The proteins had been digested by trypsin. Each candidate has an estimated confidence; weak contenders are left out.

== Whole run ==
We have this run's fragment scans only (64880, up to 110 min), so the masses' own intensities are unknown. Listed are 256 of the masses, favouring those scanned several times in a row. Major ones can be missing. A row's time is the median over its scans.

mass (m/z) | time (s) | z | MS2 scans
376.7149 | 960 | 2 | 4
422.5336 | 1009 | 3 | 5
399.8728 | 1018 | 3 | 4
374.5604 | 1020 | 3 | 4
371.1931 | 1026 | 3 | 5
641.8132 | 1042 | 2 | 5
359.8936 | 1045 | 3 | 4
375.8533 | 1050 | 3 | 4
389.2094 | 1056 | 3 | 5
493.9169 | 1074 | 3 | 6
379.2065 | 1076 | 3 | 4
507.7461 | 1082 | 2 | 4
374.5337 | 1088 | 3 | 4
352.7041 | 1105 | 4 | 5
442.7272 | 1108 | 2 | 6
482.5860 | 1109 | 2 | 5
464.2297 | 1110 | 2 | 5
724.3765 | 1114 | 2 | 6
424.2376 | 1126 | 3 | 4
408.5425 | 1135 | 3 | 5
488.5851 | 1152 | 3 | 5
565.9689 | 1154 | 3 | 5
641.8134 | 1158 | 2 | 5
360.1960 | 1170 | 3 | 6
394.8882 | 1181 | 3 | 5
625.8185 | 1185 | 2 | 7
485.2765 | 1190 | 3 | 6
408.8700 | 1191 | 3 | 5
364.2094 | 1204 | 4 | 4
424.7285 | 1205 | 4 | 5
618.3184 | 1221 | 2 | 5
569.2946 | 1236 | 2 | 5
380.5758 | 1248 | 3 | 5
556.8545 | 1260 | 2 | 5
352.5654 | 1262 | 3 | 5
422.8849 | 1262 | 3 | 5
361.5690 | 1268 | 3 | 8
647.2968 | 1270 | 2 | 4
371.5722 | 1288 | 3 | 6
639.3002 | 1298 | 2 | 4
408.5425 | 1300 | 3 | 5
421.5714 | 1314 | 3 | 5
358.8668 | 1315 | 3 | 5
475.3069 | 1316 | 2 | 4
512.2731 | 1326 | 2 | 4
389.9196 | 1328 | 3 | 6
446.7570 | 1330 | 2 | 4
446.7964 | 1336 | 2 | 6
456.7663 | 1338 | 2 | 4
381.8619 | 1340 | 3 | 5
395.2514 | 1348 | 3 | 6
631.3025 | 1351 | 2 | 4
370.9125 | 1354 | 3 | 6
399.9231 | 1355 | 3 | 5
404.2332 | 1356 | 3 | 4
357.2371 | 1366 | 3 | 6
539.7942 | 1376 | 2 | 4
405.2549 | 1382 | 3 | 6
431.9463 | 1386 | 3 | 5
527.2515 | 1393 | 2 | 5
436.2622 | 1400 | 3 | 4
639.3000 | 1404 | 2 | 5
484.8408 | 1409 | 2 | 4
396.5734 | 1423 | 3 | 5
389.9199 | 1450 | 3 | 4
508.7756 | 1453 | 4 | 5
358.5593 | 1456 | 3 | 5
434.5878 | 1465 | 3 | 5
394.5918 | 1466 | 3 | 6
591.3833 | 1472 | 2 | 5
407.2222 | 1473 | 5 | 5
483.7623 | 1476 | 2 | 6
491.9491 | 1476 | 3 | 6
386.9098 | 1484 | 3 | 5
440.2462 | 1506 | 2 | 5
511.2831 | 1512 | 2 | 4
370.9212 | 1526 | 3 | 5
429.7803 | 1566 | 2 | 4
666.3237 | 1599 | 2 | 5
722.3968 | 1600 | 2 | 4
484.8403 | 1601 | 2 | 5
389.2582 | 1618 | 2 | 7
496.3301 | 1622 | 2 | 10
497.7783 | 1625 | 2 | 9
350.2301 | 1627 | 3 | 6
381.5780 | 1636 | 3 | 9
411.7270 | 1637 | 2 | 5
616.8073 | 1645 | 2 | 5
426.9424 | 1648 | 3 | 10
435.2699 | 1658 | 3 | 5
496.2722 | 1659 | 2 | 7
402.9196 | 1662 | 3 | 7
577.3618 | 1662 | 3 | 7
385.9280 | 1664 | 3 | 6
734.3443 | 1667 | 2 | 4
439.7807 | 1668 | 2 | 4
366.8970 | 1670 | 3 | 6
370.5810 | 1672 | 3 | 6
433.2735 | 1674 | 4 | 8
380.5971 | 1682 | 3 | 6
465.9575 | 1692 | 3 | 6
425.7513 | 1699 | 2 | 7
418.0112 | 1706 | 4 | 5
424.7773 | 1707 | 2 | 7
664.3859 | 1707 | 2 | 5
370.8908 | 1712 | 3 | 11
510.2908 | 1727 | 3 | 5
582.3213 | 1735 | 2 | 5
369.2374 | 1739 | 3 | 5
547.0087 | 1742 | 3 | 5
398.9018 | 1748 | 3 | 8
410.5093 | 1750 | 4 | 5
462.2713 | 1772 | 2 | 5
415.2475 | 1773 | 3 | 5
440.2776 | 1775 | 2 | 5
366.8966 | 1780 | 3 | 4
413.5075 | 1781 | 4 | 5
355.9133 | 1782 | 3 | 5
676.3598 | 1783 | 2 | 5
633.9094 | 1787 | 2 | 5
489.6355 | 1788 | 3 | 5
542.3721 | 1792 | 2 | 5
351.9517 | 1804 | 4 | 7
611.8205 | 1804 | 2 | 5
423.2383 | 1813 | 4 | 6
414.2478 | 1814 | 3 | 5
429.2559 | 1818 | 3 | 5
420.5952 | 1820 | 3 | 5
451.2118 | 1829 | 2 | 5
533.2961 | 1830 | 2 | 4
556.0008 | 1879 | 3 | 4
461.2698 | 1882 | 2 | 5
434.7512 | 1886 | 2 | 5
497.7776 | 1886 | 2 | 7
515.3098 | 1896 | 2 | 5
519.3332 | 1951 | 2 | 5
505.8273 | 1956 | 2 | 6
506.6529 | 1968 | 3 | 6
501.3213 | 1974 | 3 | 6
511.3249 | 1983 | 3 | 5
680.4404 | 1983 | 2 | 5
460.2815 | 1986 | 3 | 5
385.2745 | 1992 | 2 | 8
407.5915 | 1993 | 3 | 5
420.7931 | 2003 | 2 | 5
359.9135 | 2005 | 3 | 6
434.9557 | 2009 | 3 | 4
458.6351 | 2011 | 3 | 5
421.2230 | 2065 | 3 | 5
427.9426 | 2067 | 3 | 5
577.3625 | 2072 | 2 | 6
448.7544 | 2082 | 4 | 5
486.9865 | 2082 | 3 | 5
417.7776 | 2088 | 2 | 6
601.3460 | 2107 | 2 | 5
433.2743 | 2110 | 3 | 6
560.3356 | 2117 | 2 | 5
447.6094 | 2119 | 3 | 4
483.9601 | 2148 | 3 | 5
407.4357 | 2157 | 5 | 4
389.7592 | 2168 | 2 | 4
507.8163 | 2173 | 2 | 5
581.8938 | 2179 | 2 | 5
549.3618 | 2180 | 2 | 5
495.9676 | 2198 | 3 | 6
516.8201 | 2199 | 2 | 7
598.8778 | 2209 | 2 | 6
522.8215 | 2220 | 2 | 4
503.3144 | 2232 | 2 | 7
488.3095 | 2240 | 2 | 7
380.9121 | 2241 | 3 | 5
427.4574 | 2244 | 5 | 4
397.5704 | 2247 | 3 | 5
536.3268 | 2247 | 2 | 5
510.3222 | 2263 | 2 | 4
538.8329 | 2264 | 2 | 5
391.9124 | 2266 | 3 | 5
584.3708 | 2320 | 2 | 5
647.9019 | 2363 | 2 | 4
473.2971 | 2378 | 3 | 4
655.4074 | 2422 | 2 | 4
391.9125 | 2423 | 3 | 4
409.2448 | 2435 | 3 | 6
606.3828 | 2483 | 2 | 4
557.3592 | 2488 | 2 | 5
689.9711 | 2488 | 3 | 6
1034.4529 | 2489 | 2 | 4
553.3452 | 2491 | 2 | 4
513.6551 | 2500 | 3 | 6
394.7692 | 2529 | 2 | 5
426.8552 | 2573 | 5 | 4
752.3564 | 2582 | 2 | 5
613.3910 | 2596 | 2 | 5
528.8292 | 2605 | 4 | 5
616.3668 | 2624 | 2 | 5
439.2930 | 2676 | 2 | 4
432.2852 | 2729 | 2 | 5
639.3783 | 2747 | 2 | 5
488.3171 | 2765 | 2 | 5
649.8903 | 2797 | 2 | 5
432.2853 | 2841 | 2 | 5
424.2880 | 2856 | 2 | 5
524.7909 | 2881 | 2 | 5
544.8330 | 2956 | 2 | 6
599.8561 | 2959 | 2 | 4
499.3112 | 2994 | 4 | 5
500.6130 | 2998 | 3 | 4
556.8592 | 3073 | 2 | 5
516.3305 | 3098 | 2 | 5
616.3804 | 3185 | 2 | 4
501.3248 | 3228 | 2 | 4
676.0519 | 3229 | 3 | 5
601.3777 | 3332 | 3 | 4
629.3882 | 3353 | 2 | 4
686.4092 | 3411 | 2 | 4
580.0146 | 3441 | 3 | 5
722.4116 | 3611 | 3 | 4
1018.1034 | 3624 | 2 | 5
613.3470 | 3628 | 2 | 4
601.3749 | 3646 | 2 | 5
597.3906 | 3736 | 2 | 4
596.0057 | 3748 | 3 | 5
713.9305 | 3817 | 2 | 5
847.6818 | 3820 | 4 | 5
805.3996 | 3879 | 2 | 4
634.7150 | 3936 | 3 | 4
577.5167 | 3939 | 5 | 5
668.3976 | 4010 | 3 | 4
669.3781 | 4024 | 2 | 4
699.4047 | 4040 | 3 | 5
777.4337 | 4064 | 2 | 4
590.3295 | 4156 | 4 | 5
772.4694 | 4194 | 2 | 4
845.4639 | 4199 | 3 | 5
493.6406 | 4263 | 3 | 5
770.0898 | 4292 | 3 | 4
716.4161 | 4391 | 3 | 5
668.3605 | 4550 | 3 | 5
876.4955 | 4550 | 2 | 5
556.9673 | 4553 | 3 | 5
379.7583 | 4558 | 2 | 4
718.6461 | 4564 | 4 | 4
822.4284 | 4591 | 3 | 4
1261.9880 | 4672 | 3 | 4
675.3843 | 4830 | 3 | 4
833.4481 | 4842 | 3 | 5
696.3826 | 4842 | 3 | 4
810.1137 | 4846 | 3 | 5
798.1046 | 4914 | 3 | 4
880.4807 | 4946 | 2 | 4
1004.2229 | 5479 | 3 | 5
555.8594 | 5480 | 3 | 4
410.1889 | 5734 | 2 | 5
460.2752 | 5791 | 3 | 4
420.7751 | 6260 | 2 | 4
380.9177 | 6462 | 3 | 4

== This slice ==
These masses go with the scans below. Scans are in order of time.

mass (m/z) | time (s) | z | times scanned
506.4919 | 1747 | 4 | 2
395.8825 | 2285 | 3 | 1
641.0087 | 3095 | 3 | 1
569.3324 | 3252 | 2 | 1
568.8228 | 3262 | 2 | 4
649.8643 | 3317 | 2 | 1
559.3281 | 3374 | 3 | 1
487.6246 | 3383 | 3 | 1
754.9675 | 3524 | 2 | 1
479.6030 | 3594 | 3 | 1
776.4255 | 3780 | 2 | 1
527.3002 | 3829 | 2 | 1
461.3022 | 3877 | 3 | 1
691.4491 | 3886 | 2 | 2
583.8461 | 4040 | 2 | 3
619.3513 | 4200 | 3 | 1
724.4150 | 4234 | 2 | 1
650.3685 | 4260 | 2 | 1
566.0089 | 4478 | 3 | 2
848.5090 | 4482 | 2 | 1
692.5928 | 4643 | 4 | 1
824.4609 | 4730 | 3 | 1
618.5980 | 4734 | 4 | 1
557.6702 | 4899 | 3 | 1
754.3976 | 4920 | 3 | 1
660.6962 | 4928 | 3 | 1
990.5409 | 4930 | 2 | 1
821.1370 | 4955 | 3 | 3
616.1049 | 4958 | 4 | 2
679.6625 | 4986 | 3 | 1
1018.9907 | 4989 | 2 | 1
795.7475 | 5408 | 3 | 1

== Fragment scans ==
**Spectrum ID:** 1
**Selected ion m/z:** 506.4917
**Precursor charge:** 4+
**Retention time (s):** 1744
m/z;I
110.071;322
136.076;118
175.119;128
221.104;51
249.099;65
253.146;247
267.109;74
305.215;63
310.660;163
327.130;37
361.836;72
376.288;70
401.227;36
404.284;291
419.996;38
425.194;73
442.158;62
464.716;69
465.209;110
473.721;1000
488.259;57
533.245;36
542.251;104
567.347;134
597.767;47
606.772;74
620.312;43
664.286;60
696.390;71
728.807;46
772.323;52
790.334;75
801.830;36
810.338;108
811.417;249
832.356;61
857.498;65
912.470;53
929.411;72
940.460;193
Peptide: [TMTpro]-VYEDEHPNDDSSRR [99%]
Ion assignments:
- 110.071: imm H
- 136.076: imm Y
- 175.119: y1+
- 249.099: internal EH-H2O
- 253.146: y4++
- 267.109: internal EH
- 305.215: cleaved tag
- 310.660: y5++
- 327.130: internal PND
- 361.836: y9+++
- 376.288: a1+
- 401.227: y3-NH3+
- 404.284: b1+
- 425.194: y7++
- 442.158: internal PNDD
- 464.716: y8-H2O++
- 465.209: y8-NH3++
- 473.721: y8++
- 488.259: y4-NH3+
- 533.245: y9-H2O++
- 542.251: y9++
- 567.347: b2+
- 597.767: y10-H2O++
- 606.772: y10++
- 620.312: y5+
- 664.286: y11++
- 696.390: b3+
- 728.807: y12++
- 801.830: y13-NH3++
- 810.338: y13++
- 811.417: b4+
- 832.356: y7-NH3+
- 912.470: a5+
- 929.411: y8-NH3+
- 940.460: b5+

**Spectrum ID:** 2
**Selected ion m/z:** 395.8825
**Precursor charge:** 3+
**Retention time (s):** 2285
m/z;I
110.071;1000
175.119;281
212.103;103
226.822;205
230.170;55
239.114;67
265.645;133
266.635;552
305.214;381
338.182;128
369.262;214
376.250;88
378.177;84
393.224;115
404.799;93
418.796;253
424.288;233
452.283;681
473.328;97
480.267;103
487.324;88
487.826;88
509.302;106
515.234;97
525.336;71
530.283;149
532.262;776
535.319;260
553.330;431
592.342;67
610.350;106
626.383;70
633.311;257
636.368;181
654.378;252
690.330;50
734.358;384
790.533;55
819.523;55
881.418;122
Peptide: [TMTpro]-FTTHGYR [99%]
Ion assignments:
- 110.071: imm H
- 175.119: y1+
- 239.114: internal TH
- 266.635: y4++
- 305.214: cleaved tag
- 338.182: y2+
- 378.177: y3-NH3+
- 424.288: a1+
- 452.283: b1+
- 515.234: y4-NH3+
- 525.336: a2+
- 532.262: y4+
- 535.319: b2-H2O+
- 553.330: b2+
- 626.383: a3+
- 633.311: y5+
- 636.368: b3-H2O+
- 654.378: b3+
- 734.358: y6+

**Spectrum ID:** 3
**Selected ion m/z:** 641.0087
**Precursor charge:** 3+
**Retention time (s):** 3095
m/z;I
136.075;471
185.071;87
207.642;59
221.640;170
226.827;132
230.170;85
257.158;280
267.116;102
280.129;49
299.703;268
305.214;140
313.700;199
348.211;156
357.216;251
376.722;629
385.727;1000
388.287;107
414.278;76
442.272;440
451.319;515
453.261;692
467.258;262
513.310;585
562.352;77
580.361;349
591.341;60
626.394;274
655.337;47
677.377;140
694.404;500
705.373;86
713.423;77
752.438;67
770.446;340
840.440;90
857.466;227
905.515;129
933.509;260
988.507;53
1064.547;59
Peptide: [TMTpro]-HAISGYMYNEK[TMTpro] [99%]
Ion assignments:
- 136.075: imm Y
- 221.640: b1++
- 257.158: b2++
- 305.214: cleaved tag
- 313.700: b3++
- 348.211: b4-H2O++
- 357.216: b4++
- 376.722: b5-H2O++
- 385.727: b5++
- 414.278: a1+
- 442.272: b1+
- 451.319: y1+
- 467.258: b6++
- 513.310: b2+
- 562.352: y2-H2O+
- 580.361: y2+
- 626.394: b3+
- 677.377: y3-NH3+
- 694.404: y3+
- 713.423: b4+
- 752.438: b5-H2O+
- 770.446: b5+
- 840.440: y4-NH3+
- 857.466: y4+
- 905.515: a6+
- 933.509: b6+
- 988.507: y5+
- 1064.547: b7+

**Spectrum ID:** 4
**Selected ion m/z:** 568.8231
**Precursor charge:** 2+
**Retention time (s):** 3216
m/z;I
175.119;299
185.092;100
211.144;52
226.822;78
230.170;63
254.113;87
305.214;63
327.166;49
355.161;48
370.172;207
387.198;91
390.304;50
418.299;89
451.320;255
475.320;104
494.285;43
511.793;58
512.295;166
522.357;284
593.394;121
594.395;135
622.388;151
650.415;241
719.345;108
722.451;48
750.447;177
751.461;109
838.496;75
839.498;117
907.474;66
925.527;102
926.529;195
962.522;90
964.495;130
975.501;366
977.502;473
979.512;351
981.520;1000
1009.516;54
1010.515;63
Peptide: [TMTpro]-LGFQPDR [98%]
Ion assignments:
- 175.119: y1+
- 305.214: cleaved tag
- 370.172: y3-NH3+
- 387.198: y3+
- 390.304: a1+
- 418.299: b1+
- 475.320: b2+
- 594.395: a3+
- 622.388: b3+
- 719.345: y6+
- 722.451: a4+
- 750.447: b4+
- 962.522: b6+

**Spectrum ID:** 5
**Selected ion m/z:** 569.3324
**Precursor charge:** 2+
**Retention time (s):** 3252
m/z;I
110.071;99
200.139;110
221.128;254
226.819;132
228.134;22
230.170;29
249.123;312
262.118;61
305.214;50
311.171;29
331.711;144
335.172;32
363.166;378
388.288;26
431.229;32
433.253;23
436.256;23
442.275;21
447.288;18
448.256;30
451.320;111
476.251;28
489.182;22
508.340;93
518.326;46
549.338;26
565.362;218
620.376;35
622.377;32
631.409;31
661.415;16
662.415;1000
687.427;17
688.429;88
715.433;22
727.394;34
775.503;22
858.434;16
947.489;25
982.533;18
Peptide: TFNIPGGK[TMTpro] [99%]
Ion assignments:
- 200.139: internal NI-CO
- 221.128: a2+
- 228.134: internal NI
- 249.123: b2+
- 262.118: internal FN
- 305.214: cleaved tag
- 331.711: y4++
- 335.172: a3+
- 363.166: b3+
- 448.256: a4+
- 451.320: y1+
- 476.251: b4+
- 508.340: y2+
- 565.362: y3+
- 662.415: y4+
- 775.503: y5+

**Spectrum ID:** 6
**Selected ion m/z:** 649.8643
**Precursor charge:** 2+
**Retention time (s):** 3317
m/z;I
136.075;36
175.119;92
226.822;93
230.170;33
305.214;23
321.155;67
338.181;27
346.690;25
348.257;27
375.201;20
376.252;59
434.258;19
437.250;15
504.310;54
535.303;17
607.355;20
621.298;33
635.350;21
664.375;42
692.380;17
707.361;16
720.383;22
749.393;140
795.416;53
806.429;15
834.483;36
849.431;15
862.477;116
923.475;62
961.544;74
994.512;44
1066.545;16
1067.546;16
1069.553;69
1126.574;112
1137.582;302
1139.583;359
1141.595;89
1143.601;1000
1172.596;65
Peptide: [TMTpro]-AQMGGLVYR [99%]
Ion assignments:
- 136.075: imm Y
- 175.119: y1+
- 305.214: cleaved tag
- 321.155: y2-NH3+
- 338.181: y2+
- 348.257: a1+
- 376.252: b1+
- 437.250: y3+
- 504.310: b2+
- 607.355: y5+
- 635.350: b3+
- 664.375: y6+
- 749.393: b5+
- 795.416: y7+
- 834.483: a6+
- 862.477: b6+
- 923.475: y8+
- 961.544: b7+

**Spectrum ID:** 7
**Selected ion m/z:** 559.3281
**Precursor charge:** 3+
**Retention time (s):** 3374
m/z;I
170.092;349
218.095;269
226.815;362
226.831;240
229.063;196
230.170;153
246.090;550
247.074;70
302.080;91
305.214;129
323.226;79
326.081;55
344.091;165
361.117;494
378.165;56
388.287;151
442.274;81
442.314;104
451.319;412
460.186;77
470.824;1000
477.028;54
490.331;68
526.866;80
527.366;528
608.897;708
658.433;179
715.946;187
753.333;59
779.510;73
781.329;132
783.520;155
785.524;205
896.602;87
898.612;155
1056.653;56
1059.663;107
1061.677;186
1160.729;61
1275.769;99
Peptide: NMDVYLGK[TMTpro]K[TMTpro] [99%]
Ion assignments:
- 218.095: a2+
- 229.063: b2-NH3+
- 246.090: b2+
- 247.074: internal MD
- 305.214: cleaved tag
- 344.091: b3-NH3+
- 361.117: b3+
- 378.165: internal DVY
- 442.314: y2++
- 451.319: y1+
- 460.186: b4+
- 470.824: y3++
- 490.331: internal GK[TMTpro]
- 527.366: y4++
- 608.897: y5++
- 658.433: y6++
- 715.946: y7++

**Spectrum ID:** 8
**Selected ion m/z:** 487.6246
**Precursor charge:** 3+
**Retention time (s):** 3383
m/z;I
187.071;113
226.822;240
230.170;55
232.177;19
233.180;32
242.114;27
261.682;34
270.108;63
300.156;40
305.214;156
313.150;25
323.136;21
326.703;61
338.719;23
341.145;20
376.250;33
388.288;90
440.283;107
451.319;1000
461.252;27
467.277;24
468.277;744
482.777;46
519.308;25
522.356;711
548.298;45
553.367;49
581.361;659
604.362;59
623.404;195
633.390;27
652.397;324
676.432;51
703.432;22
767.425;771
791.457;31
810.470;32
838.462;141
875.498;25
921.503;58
Peptide: [TMTpro]-YLADATAK[TMTpro] [99%]
Ion assignments:
- 187.071: internal AD
- 261.682: y2++
- 300.156: internal LAD
- 305.214: cleaved tag
- 338.719: y4-H2O++
- 440.283: a1+
- 451.319: y1+
- 468.277: b1+
- 522.356: y2+
- 553.367: a2+
- 581.361: b2+
- 623.404: y3+
- 652.397: b3+
- 676.432: y4-H2O+
- 767.425: b4+
- 791.457: y5-H2O+
- 810.470: a5+
- 838.462: b5+
- 921.503: b6-H2O+

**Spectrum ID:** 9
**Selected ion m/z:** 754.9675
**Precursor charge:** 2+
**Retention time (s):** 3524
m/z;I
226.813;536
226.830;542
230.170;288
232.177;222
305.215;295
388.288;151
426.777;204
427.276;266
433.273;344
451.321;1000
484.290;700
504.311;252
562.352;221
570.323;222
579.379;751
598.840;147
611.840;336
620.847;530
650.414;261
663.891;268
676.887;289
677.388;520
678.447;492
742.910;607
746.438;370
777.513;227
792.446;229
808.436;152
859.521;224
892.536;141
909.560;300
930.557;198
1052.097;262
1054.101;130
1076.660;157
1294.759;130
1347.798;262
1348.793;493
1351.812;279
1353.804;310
Peptide: [TMTpro]-QALELAQK[TMTpro] [99%]
Ion assignments:
- 305.215: cleaved tag
- 433.273: b1+
- 451.321: y1+
- 504.311: b2+
- 562.352: y2-NH3+
- 579.379: y2+
- 650.414: y3+
- 746.438: b4+
- 859.521: b5+
- 892.536: y5+
- 930.557: b6+
- 1076.660: y7+

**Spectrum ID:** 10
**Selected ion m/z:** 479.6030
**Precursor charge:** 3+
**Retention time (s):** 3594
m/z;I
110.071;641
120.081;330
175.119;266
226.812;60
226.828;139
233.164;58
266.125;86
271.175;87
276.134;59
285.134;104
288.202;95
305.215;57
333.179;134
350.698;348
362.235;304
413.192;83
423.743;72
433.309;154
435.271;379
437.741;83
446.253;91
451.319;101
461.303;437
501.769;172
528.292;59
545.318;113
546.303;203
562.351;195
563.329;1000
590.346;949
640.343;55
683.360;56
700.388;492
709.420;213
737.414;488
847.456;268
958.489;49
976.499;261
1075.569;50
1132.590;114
Peptide: [TMTpro]-GVEFHQFIR [99%]
Ion assignments:
- 110.071: imm H
- 120.081: imm F
- 175.119: y1+
- 266.125: internal HQ
- 271.175: y2-NH3+
- 276.134: internal QF
- 285.134: internal FH
- 288.202: y2+
- 305.215: cleaved tag
- 350.698: y5++
- 362.235: b1+
- 413.192: internal FHQ
- 433.309: a2+
- 435.271: y3+
- 437.741: b5++
- 461.303: b2+
- 501.769: b6++
- 545.318: y4-H2O+
- 546.303: y4-NH3+
- 562.351: a3+
- 563.329: y4+
- 590.346: b3+
- 683.360: y5-NH3+
- 700.388: y5+
- 709.420: a4+
- 737.414: b4+
- 847.456: y6+
- 958.489: y7-H2O+
- 976.499: y7+
- 1075.569: y8+

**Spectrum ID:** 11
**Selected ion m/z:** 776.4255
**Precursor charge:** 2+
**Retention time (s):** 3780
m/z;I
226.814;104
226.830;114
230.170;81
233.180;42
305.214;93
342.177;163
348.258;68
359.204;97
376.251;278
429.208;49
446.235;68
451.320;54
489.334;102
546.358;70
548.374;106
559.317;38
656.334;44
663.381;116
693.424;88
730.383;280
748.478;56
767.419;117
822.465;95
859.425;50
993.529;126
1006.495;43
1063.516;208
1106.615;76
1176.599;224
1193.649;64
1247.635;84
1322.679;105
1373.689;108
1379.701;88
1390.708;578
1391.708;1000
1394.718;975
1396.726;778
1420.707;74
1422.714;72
Peptide: [TMTpro]-ALGFEGNLSPSR [99%]
Ion assignments:
- 305.214: cleaved tag
- 342.177: y3-NH3+
- 348.258: a1+
- 359.204: y3+
- 376.251: b1+
- 429.208: y4-NH3+
- 446.235: y4+
- 489.334: b2+
- 546.358: b3+
- 559.317: y5+
- 656.334: y6-NH3+
- 693.424: b4+
- 730.383: y7+
- 767.419: precursor-H2O++
- 822.465: b5+
- 859.425: y8+
- 993.529: b7+
- 1006.495: y9+
- 1063.516: y10+
- 1106.615: b8+
- 1176.599: y11+
- 1193.649: b9+

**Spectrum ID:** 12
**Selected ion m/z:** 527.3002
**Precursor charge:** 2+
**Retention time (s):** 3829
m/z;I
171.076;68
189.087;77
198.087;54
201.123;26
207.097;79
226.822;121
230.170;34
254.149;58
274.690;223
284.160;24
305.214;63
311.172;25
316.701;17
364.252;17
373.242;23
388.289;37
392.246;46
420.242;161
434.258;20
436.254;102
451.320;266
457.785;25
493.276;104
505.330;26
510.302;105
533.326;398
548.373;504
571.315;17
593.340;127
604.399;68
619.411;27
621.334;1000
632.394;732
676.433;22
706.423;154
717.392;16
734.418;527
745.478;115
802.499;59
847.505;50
Peptide: [TMTpro]-MGQIIST [95%]
Ion assignments:
- 189.087: y2-H2O+
- 207.097: y2+
- 305.214: cleaved tag
- 436.254: b1+
- 493.276: b2+
- 593.340: a3+
- 621.334: b3+
- 706.423: a4+
- 717.392: b4-NH3+
- 734.418: b4+
- 847.505: b5+
Another precursor seems to contribute: [TMTpro]-DLVIGTGAPK[TMTpro], 3+, precursor 526.99. Ions: y1+ 451.320, b2+ 533.326, y2+ 548.373, y3+ 619.411, b3+ 632.394, y4+ 676.433, b4+ 745.478, b5+ 802.499

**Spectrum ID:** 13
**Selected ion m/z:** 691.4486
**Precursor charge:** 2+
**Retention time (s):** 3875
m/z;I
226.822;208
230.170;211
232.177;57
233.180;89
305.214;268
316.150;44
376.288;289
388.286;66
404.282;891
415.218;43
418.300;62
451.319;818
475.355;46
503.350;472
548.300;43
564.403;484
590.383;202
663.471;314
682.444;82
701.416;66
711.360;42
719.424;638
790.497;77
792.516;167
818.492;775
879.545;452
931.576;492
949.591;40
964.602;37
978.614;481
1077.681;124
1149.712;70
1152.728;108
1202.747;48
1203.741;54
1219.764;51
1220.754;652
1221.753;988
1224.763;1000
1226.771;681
Peptide: [TMTpro]-VVSEVIK[TMTpro] [99%]
Ion assignments:
- 305.214: cleaved tag
- 316.150: internal VSE
- 376.288: a1+
- 404.282: b1+
- 415.218: internal VSEV
- 451.319: y1+
- 475.355: a2+
- 503.350: b2+
- 564.403: y2+
- 590.383: b3+
- 663.471: y3+
- 682.444: precursor-H2O++
- 701.416: b4-H2O+
- 719.424: b4+
- 790.497: a5+
- 792.516: y4+
- 818.492: b5+
- 879.545: y5+
- 931.576: b6+
- 978.614: y6+

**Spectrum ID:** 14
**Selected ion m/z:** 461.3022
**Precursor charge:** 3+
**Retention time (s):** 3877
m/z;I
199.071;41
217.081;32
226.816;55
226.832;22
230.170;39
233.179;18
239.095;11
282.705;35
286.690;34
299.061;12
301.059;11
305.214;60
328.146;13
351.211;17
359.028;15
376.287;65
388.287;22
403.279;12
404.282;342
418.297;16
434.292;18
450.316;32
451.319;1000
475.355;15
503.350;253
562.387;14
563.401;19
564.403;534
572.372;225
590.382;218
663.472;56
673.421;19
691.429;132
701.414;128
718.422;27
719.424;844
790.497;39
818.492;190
The same neutral mass as scan 13, in a different charge state and at about the same time. The peaks in common include scan 13's b1+, b2+, b3+, b4+, b5+, y1+, y2+ and y3+.
Peptide: [TMTpro]-VVSEVIK[TMTpro] [99%]
Ion assignments:
- 199.071: internal SE-H2O
- 217.081: internal SE
- 282.705: y2++
- 305.214: cleaved tag
- 376.287: a1+
- 404.282: b1+
- 434.292: y1-NH3+
- 451.319: y1+
- 475.355: a2+
- 503.350: b2+
- 562.387: a3+
- 564.403: y2+
- 572.372: b3-H2O+
- 590.382: b3+
- 663.472: y3+
- 691.429: a4+
- 701.414: b4-H2O+
- 719.424: b4+
- 790.497: a5+
- 818.492: b5+

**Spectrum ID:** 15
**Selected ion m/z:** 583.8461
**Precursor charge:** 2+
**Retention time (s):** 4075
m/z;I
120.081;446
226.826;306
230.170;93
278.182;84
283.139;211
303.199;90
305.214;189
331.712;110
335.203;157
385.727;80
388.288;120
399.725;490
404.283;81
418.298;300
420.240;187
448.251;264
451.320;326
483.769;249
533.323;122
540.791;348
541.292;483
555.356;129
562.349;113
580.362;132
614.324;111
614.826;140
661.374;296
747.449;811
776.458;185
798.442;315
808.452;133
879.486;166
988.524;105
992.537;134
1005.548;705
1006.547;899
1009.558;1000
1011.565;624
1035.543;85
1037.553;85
Peptide: [TMTpro]-DLQFALR [95%]
Ion assignments:
- 120.081: imm F
- 305.214: cleaved tag
- 420.240: b1+
- 533.323: b2+
- 747.449: y6+
- 808.452: b4+
- 879.486: b5+

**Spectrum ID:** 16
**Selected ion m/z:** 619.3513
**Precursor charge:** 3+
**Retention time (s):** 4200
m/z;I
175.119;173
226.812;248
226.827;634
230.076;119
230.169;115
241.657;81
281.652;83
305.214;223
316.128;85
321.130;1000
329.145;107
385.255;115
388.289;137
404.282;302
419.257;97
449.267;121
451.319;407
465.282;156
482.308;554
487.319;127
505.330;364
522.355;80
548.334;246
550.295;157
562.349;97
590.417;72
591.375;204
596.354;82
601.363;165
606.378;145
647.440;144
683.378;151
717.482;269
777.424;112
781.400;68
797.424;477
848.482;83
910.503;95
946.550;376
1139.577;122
Peptide: [TMTpro]-VTLVNDINSNPPLR [90%]
Ion assignments:
- 175.119: y1+
- 230.076: internal ND
- 241.657: y4++
- 305.214: cleaved tag
- 329.145: internal VND
- 385.255: y3+
- 404.282: b1+
- 465.282: y4-NH3+
- 482.308: y4+
- 487.319: b2-H2O+
- 505.330: b2+
- 590.417: a3+
- 596.354: y5+
- 683.378: y6+
- 717.482: b4+
- 797.424: y7+
- 910.503: y8+
- 946.550: b6+
- 1139.577: y10+

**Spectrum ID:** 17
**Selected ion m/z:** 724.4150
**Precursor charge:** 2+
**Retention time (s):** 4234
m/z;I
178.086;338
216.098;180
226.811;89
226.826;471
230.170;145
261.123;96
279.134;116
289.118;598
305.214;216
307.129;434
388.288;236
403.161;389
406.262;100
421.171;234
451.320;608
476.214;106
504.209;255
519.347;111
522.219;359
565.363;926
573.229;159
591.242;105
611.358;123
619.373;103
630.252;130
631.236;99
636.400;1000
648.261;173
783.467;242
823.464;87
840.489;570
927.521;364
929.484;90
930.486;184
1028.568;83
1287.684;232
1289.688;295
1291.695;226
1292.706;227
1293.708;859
Peptide: [TMTpro]-TLPNFPIEGR [60%]
Ion assignments:
- 305.214: cleaved tag
- 406.262: b1+
- 519.347: b2+
- 929.484: y8+

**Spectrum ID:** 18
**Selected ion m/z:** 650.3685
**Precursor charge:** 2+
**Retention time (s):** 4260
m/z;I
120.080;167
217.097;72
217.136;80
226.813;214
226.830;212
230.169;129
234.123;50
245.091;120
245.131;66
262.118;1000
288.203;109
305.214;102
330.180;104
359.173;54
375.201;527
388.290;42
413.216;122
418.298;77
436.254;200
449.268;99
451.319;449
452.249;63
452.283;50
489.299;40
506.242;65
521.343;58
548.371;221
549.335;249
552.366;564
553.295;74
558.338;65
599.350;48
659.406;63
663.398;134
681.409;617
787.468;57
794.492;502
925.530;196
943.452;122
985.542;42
Peptide: FNLMLETK[TMTpro] [99%]
Ion assignments:
- 120.080: imm F
- 217.136: internal LM-CO
- 234.123: a2+
- 245.091: b2-NH3+
- 245.131: internal LM
- 262.118: b2+
- 305.214: cleaved tag
- 359.173: internal NLM
- 375.201: b3+
- 451.319: y1+
- 506.242: b4+
- 552.366: y2+
- 663.398: y3-H2O+
- 681.409: y3+
- 794.492: y4+
- 925.530: y5+

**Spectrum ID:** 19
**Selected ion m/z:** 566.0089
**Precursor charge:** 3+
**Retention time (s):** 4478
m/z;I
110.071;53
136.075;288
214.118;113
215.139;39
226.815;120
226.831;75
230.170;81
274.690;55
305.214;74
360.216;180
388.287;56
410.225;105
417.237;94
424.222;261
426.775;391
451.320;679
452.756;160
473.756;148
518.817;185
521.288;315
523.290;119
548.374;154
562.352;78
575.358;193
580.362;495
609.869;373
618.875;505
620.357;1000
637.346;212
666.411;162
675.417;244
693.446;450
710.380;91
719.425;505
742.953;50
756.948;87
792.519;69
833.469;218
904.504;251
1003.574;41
Peptide: [TMTpro]-TDVVNAVLEK[TMTpro] [99%]
Ion assignments:
- 214.118: internal VN
- 305.214: cleaved tag
- 451.320: y1+
- 521.288: b2+
- 562.352: y2-H2O+
- 580.362: y2+
- 620.357: b3+
- 693.446: y3+
- 719.425: b4+
- 792.519: y4+
- 833.469: b5+
- 904.504: b6+
- 1003.574: b7+

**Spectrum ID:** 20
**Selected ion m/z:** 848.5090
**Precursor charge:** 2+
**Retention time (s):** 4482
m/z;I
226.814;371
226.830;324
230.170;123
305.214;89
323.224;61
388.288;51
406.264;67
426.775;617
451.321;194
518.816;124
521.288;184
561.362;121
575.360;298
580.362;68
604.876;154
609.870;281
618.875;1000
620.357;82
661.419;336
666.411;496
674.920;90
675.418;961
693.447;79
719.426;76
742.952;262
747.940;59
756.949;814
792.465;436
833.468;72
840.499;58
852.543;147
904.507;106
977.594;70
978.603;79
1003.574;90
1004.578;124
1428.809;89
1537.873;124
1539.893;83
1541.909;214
Same neutral mass as scan 19, at another charge and at about the same time. The peaks in common include that scan's b3+, b4+, b5+, b6+, b7+, y1+, y2+ and y3+.
Peptide: [TMTpro]-TDVVNAVLEK[TMTpro] [90%]
Ion assignments:
- 305.214: cleaved tag
- 406.264: b1+
- 451.321: y1+
- 521.288: b2+
- 580.362: y2+
- 620.357: b3+
- 693.447: y3+
- 719.426: b4+
- 833.468: b5+
- 904.507: b6+
- 977.594: y6+
- 978.603: y6+ isotope
- 1003.574: b7+

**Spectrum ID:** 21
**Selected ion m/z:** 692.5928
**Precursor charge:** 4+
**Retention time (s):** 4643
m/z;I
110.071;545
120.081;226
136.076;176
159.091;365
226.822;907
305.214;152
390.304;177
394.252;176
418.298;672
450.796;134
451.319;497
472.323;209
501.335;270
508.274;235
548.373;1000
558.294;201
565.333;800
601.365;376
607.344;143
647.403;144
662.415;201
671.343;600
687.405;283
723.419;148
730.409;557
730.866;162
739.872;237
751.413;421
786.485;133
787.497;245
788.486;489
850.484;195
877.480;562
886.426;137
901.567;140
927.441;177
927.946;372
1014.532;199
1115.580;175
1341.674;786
Peptide: [TMTpro]-IM[Oxidation]WVM[Oxidation]YEHPETHFEELALR [99%]
Ion assignments:
- 110.071: imm H
- 120.081: imm F
- 136.076: imm Y
- 159.091: imm W
- 305.214: cleaved tag
- 390.304: a1+
- 418.298: b1+
- 472.323: y4+
- 501.335: b2-CH4SO+
- 558.294: y9++
- 565.333: b2+
- 601.365: y5+
- 671.343: y11++
- 723.419: a3+
- 730.409: y6+
- 730.866: y12-H2O++
- 739.872: y12++
- 751.413: b3+
- 786.485: b4-CH4SO+
- 850.484: b4+
- 877.480: y7+
- 1014.532: y8+
- 1115.580: y9+
- 1341.674: y11+

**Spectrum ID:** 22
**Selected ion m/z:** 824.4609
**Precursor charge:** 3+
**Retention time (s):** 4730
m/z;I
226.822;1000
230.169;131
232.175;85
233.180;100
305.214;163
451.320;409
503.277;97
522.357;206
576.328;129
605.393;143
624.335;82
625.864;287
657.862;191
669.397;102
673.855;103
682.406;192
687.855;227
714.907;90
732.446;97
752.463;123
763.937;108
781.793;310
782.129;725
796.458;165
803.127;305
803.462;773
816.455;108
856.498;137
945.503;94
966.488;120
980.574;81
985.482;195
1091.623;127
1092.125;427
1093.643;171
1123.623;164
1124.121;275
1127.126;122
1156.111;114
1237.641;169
Peptide: [TMTpro]-M[Oxidation]DSLK[TMTpro]DLVEFM[Oxidation]AK[TMTpro] [90%]
Ion assignments:
- 305.214: cleaved tag
- 451.320: y1+
- 503.277: b2-CH4SO+
- 522.357: y2+
- 605.393: y3-CH4SO+
- 657.862: b6++
- 669.397: y3+
- 752.463: y4-CH4SO+
- 763.937: b8++
- 803.127: precursor-CH4SO+++
- 803.462: precursor-CH4SO+++ isotope
- 816.455: y4+
- 945.503: y5+
- 980.574: y6-CH4SO+

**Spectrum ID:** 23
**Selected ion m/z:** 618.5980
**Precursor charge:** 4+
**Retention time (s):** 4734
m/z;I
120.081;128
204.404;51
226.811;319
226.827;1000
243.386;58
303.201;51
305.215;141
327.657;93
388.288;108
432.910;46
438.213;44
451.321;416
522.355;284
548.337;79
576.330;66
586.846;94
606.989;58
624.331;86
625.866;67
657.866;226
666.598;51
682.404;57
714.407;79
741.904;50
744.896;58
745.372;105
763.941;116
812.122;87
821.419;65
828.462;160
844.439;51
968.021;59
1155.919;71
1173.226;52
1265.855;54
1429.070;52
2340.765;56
The same neutral mass as scan 22, in a different charge state and at about the same time. Shared peaks include scan 22's b6++, b8++, y1+ and y2+.
Peptide: [TMTpro]-M[Oxidation]DSLK[TMTpro]DLVEFM[Oxidation]AK[TMTpro] [99%]
Ion assignments:
- 120.081: imm F
- 305.215: cleaved tag
- 451.321: y1+
- 522.355: y2+
- 657.866: b6++
- 714.407: b7++
- 763.941: b8++
- 828.462: b9++

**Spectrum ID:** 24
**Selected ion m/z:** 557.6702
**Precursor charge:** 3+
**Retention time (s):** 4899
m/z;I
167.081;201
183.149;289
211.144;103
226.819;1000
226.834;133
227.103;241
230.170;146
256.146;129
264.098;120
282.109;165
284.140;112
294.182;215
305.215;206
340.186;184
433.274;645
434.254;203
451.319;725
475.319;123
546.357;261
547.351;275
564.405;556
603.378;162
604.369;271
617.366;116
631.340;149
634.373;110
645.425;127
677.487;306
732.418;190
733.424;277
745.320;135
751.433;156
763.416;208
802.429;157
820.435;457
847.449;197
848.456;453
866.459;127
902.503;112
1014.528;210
Peptide: [TMTpro]-AVEFQDILK[TMTpro] [98%]
Ion assignments:
- 305.215: cleaved tag
- 451.319: y1+
- 475.319: b2+
- 564.405: y2+
- 604.369: b3+
- 677.487: y3+
- 733.424: b4-H2O+
- 751.433: b4+

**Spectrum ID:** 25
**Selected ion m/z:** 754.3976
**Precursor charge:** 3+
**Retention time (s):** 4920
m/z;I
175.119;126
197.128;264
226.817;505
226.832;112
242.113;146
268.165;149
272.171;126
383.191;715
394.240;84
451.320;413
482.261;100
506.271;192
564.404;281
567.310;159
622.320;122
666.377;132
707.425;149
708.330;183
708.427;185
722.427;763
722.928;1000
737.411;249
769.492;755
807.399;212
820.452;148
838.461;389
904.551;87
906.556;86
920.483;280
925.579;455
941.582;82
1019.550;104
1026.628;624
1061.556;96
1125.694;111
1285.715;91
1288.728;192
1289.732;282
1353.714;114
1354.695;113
Peptide: [TMTpro]-FDVATPGSYVIVSDAYPR [99%]
Ion assignments:
- 175.119: y1+
- 242.113: internal PGS
- 272.171: y2+
- 506.271: y4+
- 567.310: b2+
- 666.377: b3+
- 708.330: y6+
- 737.411: b4+
- 807.399: y7+
- 820.452: b5-H2O+
- 838.461: b5+
- 920.483: y8+
- 1019.550: y9+
- 1061.556: b8-H2O+

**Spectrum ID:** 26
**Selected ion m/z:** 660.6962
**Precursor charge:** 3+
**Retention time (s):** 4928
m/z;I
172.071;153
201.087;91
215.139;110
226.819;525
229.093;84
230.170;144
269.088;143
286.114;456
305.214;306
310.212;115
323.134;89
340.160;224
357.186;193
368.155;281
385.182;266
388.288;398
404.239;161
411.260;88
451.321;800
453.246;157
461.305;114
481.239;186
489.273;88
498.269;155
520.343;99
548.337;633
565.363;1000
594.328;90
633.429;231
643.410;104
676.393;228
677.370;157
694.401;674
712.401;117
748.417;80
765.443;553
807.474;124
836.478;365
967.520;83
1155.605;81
Peptide: NGGGVILTITSMAAENK[TMTpro] [99%]
Ion assignments:
- 172.071: b2+
- 201.087: internal AE
- 215.139: internal LT
- 229.093: b3+
- 269.088: b4-NH3+
- 286.114: b4+
- 305.214: cleaved tag
- 357.186: a5+
- 368.155: b5-NH3+
- 385.182: b5+
- 451.321: y1+
- 481.239: b6-NH3+
- 498.269: b6+
- 548.337: y2-NH3+
- 565.363: y2+
- 594.328: b7-NH3+
- 676.393: y3-H2O+
- 694.401: y3+
- 712.401: b8+
- 748.417: y4-NH3+
- 765.443: y4+
- 807.474: b9-H2O+
- 836.478: y5+
- 967.520: y6+
- 1155.605: y8+

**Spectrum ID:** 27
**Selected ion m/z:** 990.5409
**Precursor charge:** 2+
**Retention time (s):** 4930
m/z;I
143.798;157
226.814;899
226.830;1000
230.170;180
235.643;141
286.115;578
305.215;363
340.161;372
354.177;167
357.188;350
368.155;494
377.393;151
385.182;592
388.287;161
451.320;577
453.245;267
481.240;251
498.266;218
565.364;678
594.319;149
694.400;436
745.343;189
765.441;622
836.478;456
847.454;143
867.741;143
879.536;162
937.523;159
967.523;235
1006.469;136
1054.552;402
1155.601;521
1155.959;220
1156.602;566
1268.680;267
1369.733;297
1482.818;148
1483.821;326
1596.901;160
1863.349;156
Same neutral mass as scan 26, in a different charge state and at about the same time. Shared peaks include that scan's b6+, y1+, y2+, y3+, y4+, y5+, y6+ and y8+.
Peptide: NGGGVILTITSMAAENK[TMTpro] [99%]
Ion assignments:
- 286.115: b4+
- 305.215: cleaved tag
- 357.188: a5+
- 368.155: b5-NH3+
- 385.182: b5+
- 451.320: y1+
- 481.240: b6-NH3+
- 498.266: b6+
- 565.364: y2+
- 594.319: b7-NH3+
- 694.400: y3+
- 765.441: y4+
- 836.478: y5+
- 967.523: y6+
- 1054.552: y7+
- 1155.601: y8+
- 1156.602: y8+ isotope
- 1268.680: y9+
- 1369.733: y10+
- 1482.818: y11+

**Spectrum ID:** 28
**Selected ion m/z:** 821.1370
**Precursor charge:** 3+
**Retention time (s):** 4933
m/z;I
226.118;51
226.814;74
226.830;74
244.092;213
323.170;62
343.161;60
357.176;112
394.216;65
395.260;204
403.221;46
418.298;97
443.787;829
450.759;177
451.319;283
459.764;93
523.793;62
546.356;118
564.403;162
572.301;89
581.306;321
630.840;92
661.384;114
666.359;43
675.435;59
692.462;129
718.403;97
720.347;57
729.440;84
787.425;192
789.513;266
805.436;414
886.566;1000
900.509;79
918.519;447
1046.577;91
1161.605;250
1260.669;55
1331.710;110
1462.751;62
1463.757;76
Peptide: [TMTpro]-LQDGSIQDVAMIPPQIK[TMTpro] [99%]
Ion assignments:
- 226.118: internal PQ
- 244.092: internal QD
- 323.170: internal PPQ
- 343.161: internal QDV
- 357.176: internal IQD
- 395.260: y4++
- 418.298: b1+
- 443.787: y5++
- 451.319: y1+
- 546.356: b2+
- 564.403: y2+
- 661.384: b3+
- 675.435: y3-NH3+
- 692.462: y3+
- 718.403: b4+
- 787.425: b5-H2O+
- 789.513: y4+
- 805.436: b5+
- 886.566: y5+
- 900.509: b6-H2O+
- 918.519: b6+
- 1046.577: b7+
- 1161.605: b8+
- 1260.669: b9+
- 1331.710: b10+
- 1462.751: b11+
- 1463.757: b11+ isotope

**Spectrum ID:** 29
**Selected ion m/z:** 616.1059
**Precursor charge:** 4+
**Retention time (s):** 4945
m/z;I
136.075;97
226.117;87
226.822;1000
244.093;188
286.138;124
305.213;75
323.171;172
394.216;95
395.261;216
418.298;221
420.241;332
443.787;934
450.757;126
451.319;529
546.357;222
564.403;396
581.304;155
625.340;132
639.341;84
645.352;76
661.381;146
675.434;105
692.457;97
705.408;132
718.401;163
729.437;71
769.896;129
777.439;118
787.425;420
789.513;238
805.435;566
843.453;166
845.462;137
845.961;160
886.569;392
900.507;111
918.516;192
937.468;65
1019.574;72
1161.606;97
The same neutral mass as scan 28, at another charge and at about the same time. Shared peaks include scan 28's b8+, y1+, y2+, y3+, y4+, y4++, y5+ and y5++.
Peptide: [TMTpro]-LQDGSIQDVAMIPPQIK[TMTpro] [99%]
Ion assignments:
- 226.117: internal PQ
- 244.093: internal QD
- 286.138: internal DVA
- 305.213: cleaved tag
- 323.171: internal PPQ
- 395.261: y4++
- 418.298: b1+
- 443.787: y5++
- 451.319: y1+
- 546.357: b2+
- 564.403: y2+
- 661.381: b3+
- 675.434: y3-NH3+
- 692.457: y3+
- 718.401: b4+
- 777.439: a5+
- 787.425: b5-H2O+
- 789.513: y4+
- 805.435: b5+
- 886.569: y5+
- 900.507: b6-H2O+
- 918.516: b6+
- 1161.606: b8+

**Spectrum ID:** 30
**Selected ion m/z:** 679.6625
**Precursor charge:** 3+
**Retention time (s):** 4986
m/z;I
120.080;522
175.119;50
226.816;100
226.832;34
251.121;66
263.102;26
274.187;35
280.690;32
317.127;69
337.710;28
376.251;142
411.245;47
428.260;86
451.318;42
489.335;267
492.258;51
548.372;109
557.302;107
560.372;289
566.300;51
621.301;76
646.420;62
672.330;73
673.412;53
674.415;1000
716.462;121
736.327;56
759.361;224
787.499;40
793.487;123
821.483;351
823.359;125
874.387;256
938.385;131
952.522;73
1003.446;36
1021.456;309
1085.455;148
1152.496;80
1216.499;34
Peptide: [TMTpro]-ALANFMFDSDEAM[Oxidation]VR [99%]
Ion assignments:
- 120.080: imm F
- 175.119: y1+
- 263.102: internal FD
- 274.187: y2+
- 376.251: b1+
- 428.260: y4-CH4SO+
- 489.335: b2+
- 492.258: y4+
- 557.302: y5-CH4SO+
- 560.372: b3+
- 621.301: y5+
- 646.420: a4+
- 672.330: y6-CH4SO+
- 674.415: b4+
- 736.327: y6+
- 759.361: y7-CH4SO+
- 793.487: a5+
- 821.483: b5+
- 823.359: y7+
- 874.387: y8-CH4SO+
- 938.385: y8+
- 952.522: b6+
- 1021.456: y9-CH4SO+
- 1085.455: y9+
- 1152.496: y10-CH4SO+
- 1216.499: y10+

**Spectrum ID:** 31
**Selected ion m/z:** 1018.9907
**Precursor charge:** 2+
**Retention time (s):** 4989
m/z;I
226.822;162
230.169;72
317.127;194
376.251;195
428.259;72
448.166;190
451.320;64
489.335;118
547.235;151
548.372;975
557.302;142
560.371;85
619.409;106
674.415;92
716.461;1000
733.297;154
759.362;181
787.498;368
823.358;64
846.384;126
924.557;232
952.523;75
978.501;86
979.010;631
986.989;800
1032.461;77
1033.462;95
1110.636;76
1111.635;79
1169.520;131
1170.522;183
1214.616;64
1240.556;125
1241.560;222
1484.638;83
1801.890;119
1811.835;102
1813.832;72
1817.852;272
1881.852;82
The same neutral mass as scan 30, in a different charge state and at about the same time. The peaks in common include scan 30's b1+, b2+, b3+, b4+, b6+ and y7+.
Peptide: [TMTpro]-ALANFMFDSDEAM[Oxidation]VR [90%]
Ion assignments:
- 376.251: b1+
- 428.259: y4-CH4SO+
- 489.335: b2+
- 557.302: y5-CH4SO+
- 560.371: b3+
- 674.415: b4+
- 759.362: y7-CH4SO+
- 823.358: y7+
- 952.523: b6+
- 986.989: precursor-CH4SO++
- 1214.616: b8+
- 1484.638: y13-CH4SO+

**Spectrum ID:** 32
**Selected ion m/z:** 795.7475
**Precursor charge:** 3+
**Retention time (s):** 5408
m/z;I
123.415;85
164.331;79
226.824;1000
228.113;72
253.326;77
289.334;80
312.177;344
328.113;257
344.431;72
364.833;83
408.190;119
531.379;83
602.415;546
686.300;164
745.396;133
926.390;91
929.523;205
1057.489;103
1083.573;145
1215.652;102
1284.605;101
Peptide: [TMTpro]-LLAPDDVADLIQEMGADHR with an M+2 precursor [90%]
Ion assignments:
- 312.177: y2+
- 328.113: internal PDD
- 531.379: b2+
- 602.415: b3+
- 686.300: y6+
- 929.523: b6+
- 1284.605: y11+

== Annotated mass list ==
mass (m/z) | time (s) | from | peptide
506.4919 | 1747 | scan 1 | [TMTpro]-VYEDEHPNDDSSRR
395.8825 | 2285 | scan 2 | [TMTpro]-FTTHGYR
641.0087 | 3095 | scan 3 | [TMTpro]-HAISGYMYNEK[TMTpro]
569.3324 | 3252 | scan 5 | TFNIPGGK[TMTpro]
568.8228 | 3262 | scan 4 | [TMTpro]-LGFQPDR
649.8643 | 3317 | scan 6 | [TMTpro]-AQMGGLVYR
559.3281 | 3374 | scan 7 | NMDVYLGK[TMTpro]K[TMTpro]
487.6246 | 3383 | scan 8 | [TMTpro]-YLADATAK[TMTpro]
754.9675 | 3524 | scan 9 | [TMTpro]-QALELAQK[TMTpro]
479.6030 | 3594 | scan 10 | [TMTpro]-GVEFHQFIR
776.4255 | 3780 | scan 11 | [TMTpro]-ALGFEGNLSPSR
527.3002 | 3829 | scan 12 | [TMTpro]-MGQIIST
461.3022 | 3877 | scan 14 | [TMTpro]-VVSEVIK[TMTpro]
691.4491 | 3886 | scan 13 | [TMTpro]-VVSEVIK[TMTpro]
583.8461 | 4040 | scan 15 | [TMTpro]-DLQFALR
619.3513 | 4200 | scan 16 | [TMTpro]-VTLVNDINSNPPLR
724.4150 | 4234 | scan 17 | [TMTpro]-TLPNFPIEGR (uncertain)
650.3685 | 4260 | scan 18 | FNLMLETK[TMTpro]
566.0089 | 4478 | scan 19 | [TMTpro]-TDVVNAVLEK[TMTpro]
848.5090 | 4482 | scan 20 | [TMTpro]-TDVVNAVLEK[TMTpro]
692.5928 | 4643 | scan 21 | [TMTpro]-IM[Oxidation]WVM[Oxidation]YEHPETHFEELALR
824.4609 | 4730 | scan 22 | [TMTpro]-M[Oxidation]DSLK[TMTpro]DLVEFM[Oxidation]AK[TMTpro]
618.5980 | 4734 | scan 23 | [TMTpro]-M[Oxidation]DSLK[TMTpro]DLVEFM[Oxidation]AK[TMTpro]
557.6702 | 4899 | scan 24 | [TMTpro]-AVEFQDILK[TMTpro]
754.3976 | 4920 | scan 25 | [TMTpro]-FDVATPGSYVIVSDAYPR
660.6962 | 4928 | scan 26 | NGGGVILTITSMAAENK[TMTpro]
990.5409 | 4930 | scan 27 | NGGGVILTITSMAAENK[TMTpro]
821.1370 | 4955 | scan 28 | [TMTpro]-LQDGSIQDVAMIPPQIK[TMTpro]
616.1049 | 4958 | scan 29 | [TMTpro]-LQDGSIQDVAMIPPQIK[TMTpro]
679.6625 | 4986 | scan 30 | [TMTpro]-ALANFMFDSDEAM[Oxidation]VR
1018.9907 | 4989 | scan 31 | [TMTpro]-ALANFMFDSDEAM[Oxidation]VR
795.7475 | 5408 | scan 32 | [TMTpro]-LLAPDDVADLIQEMGADHR with an M+2 precursor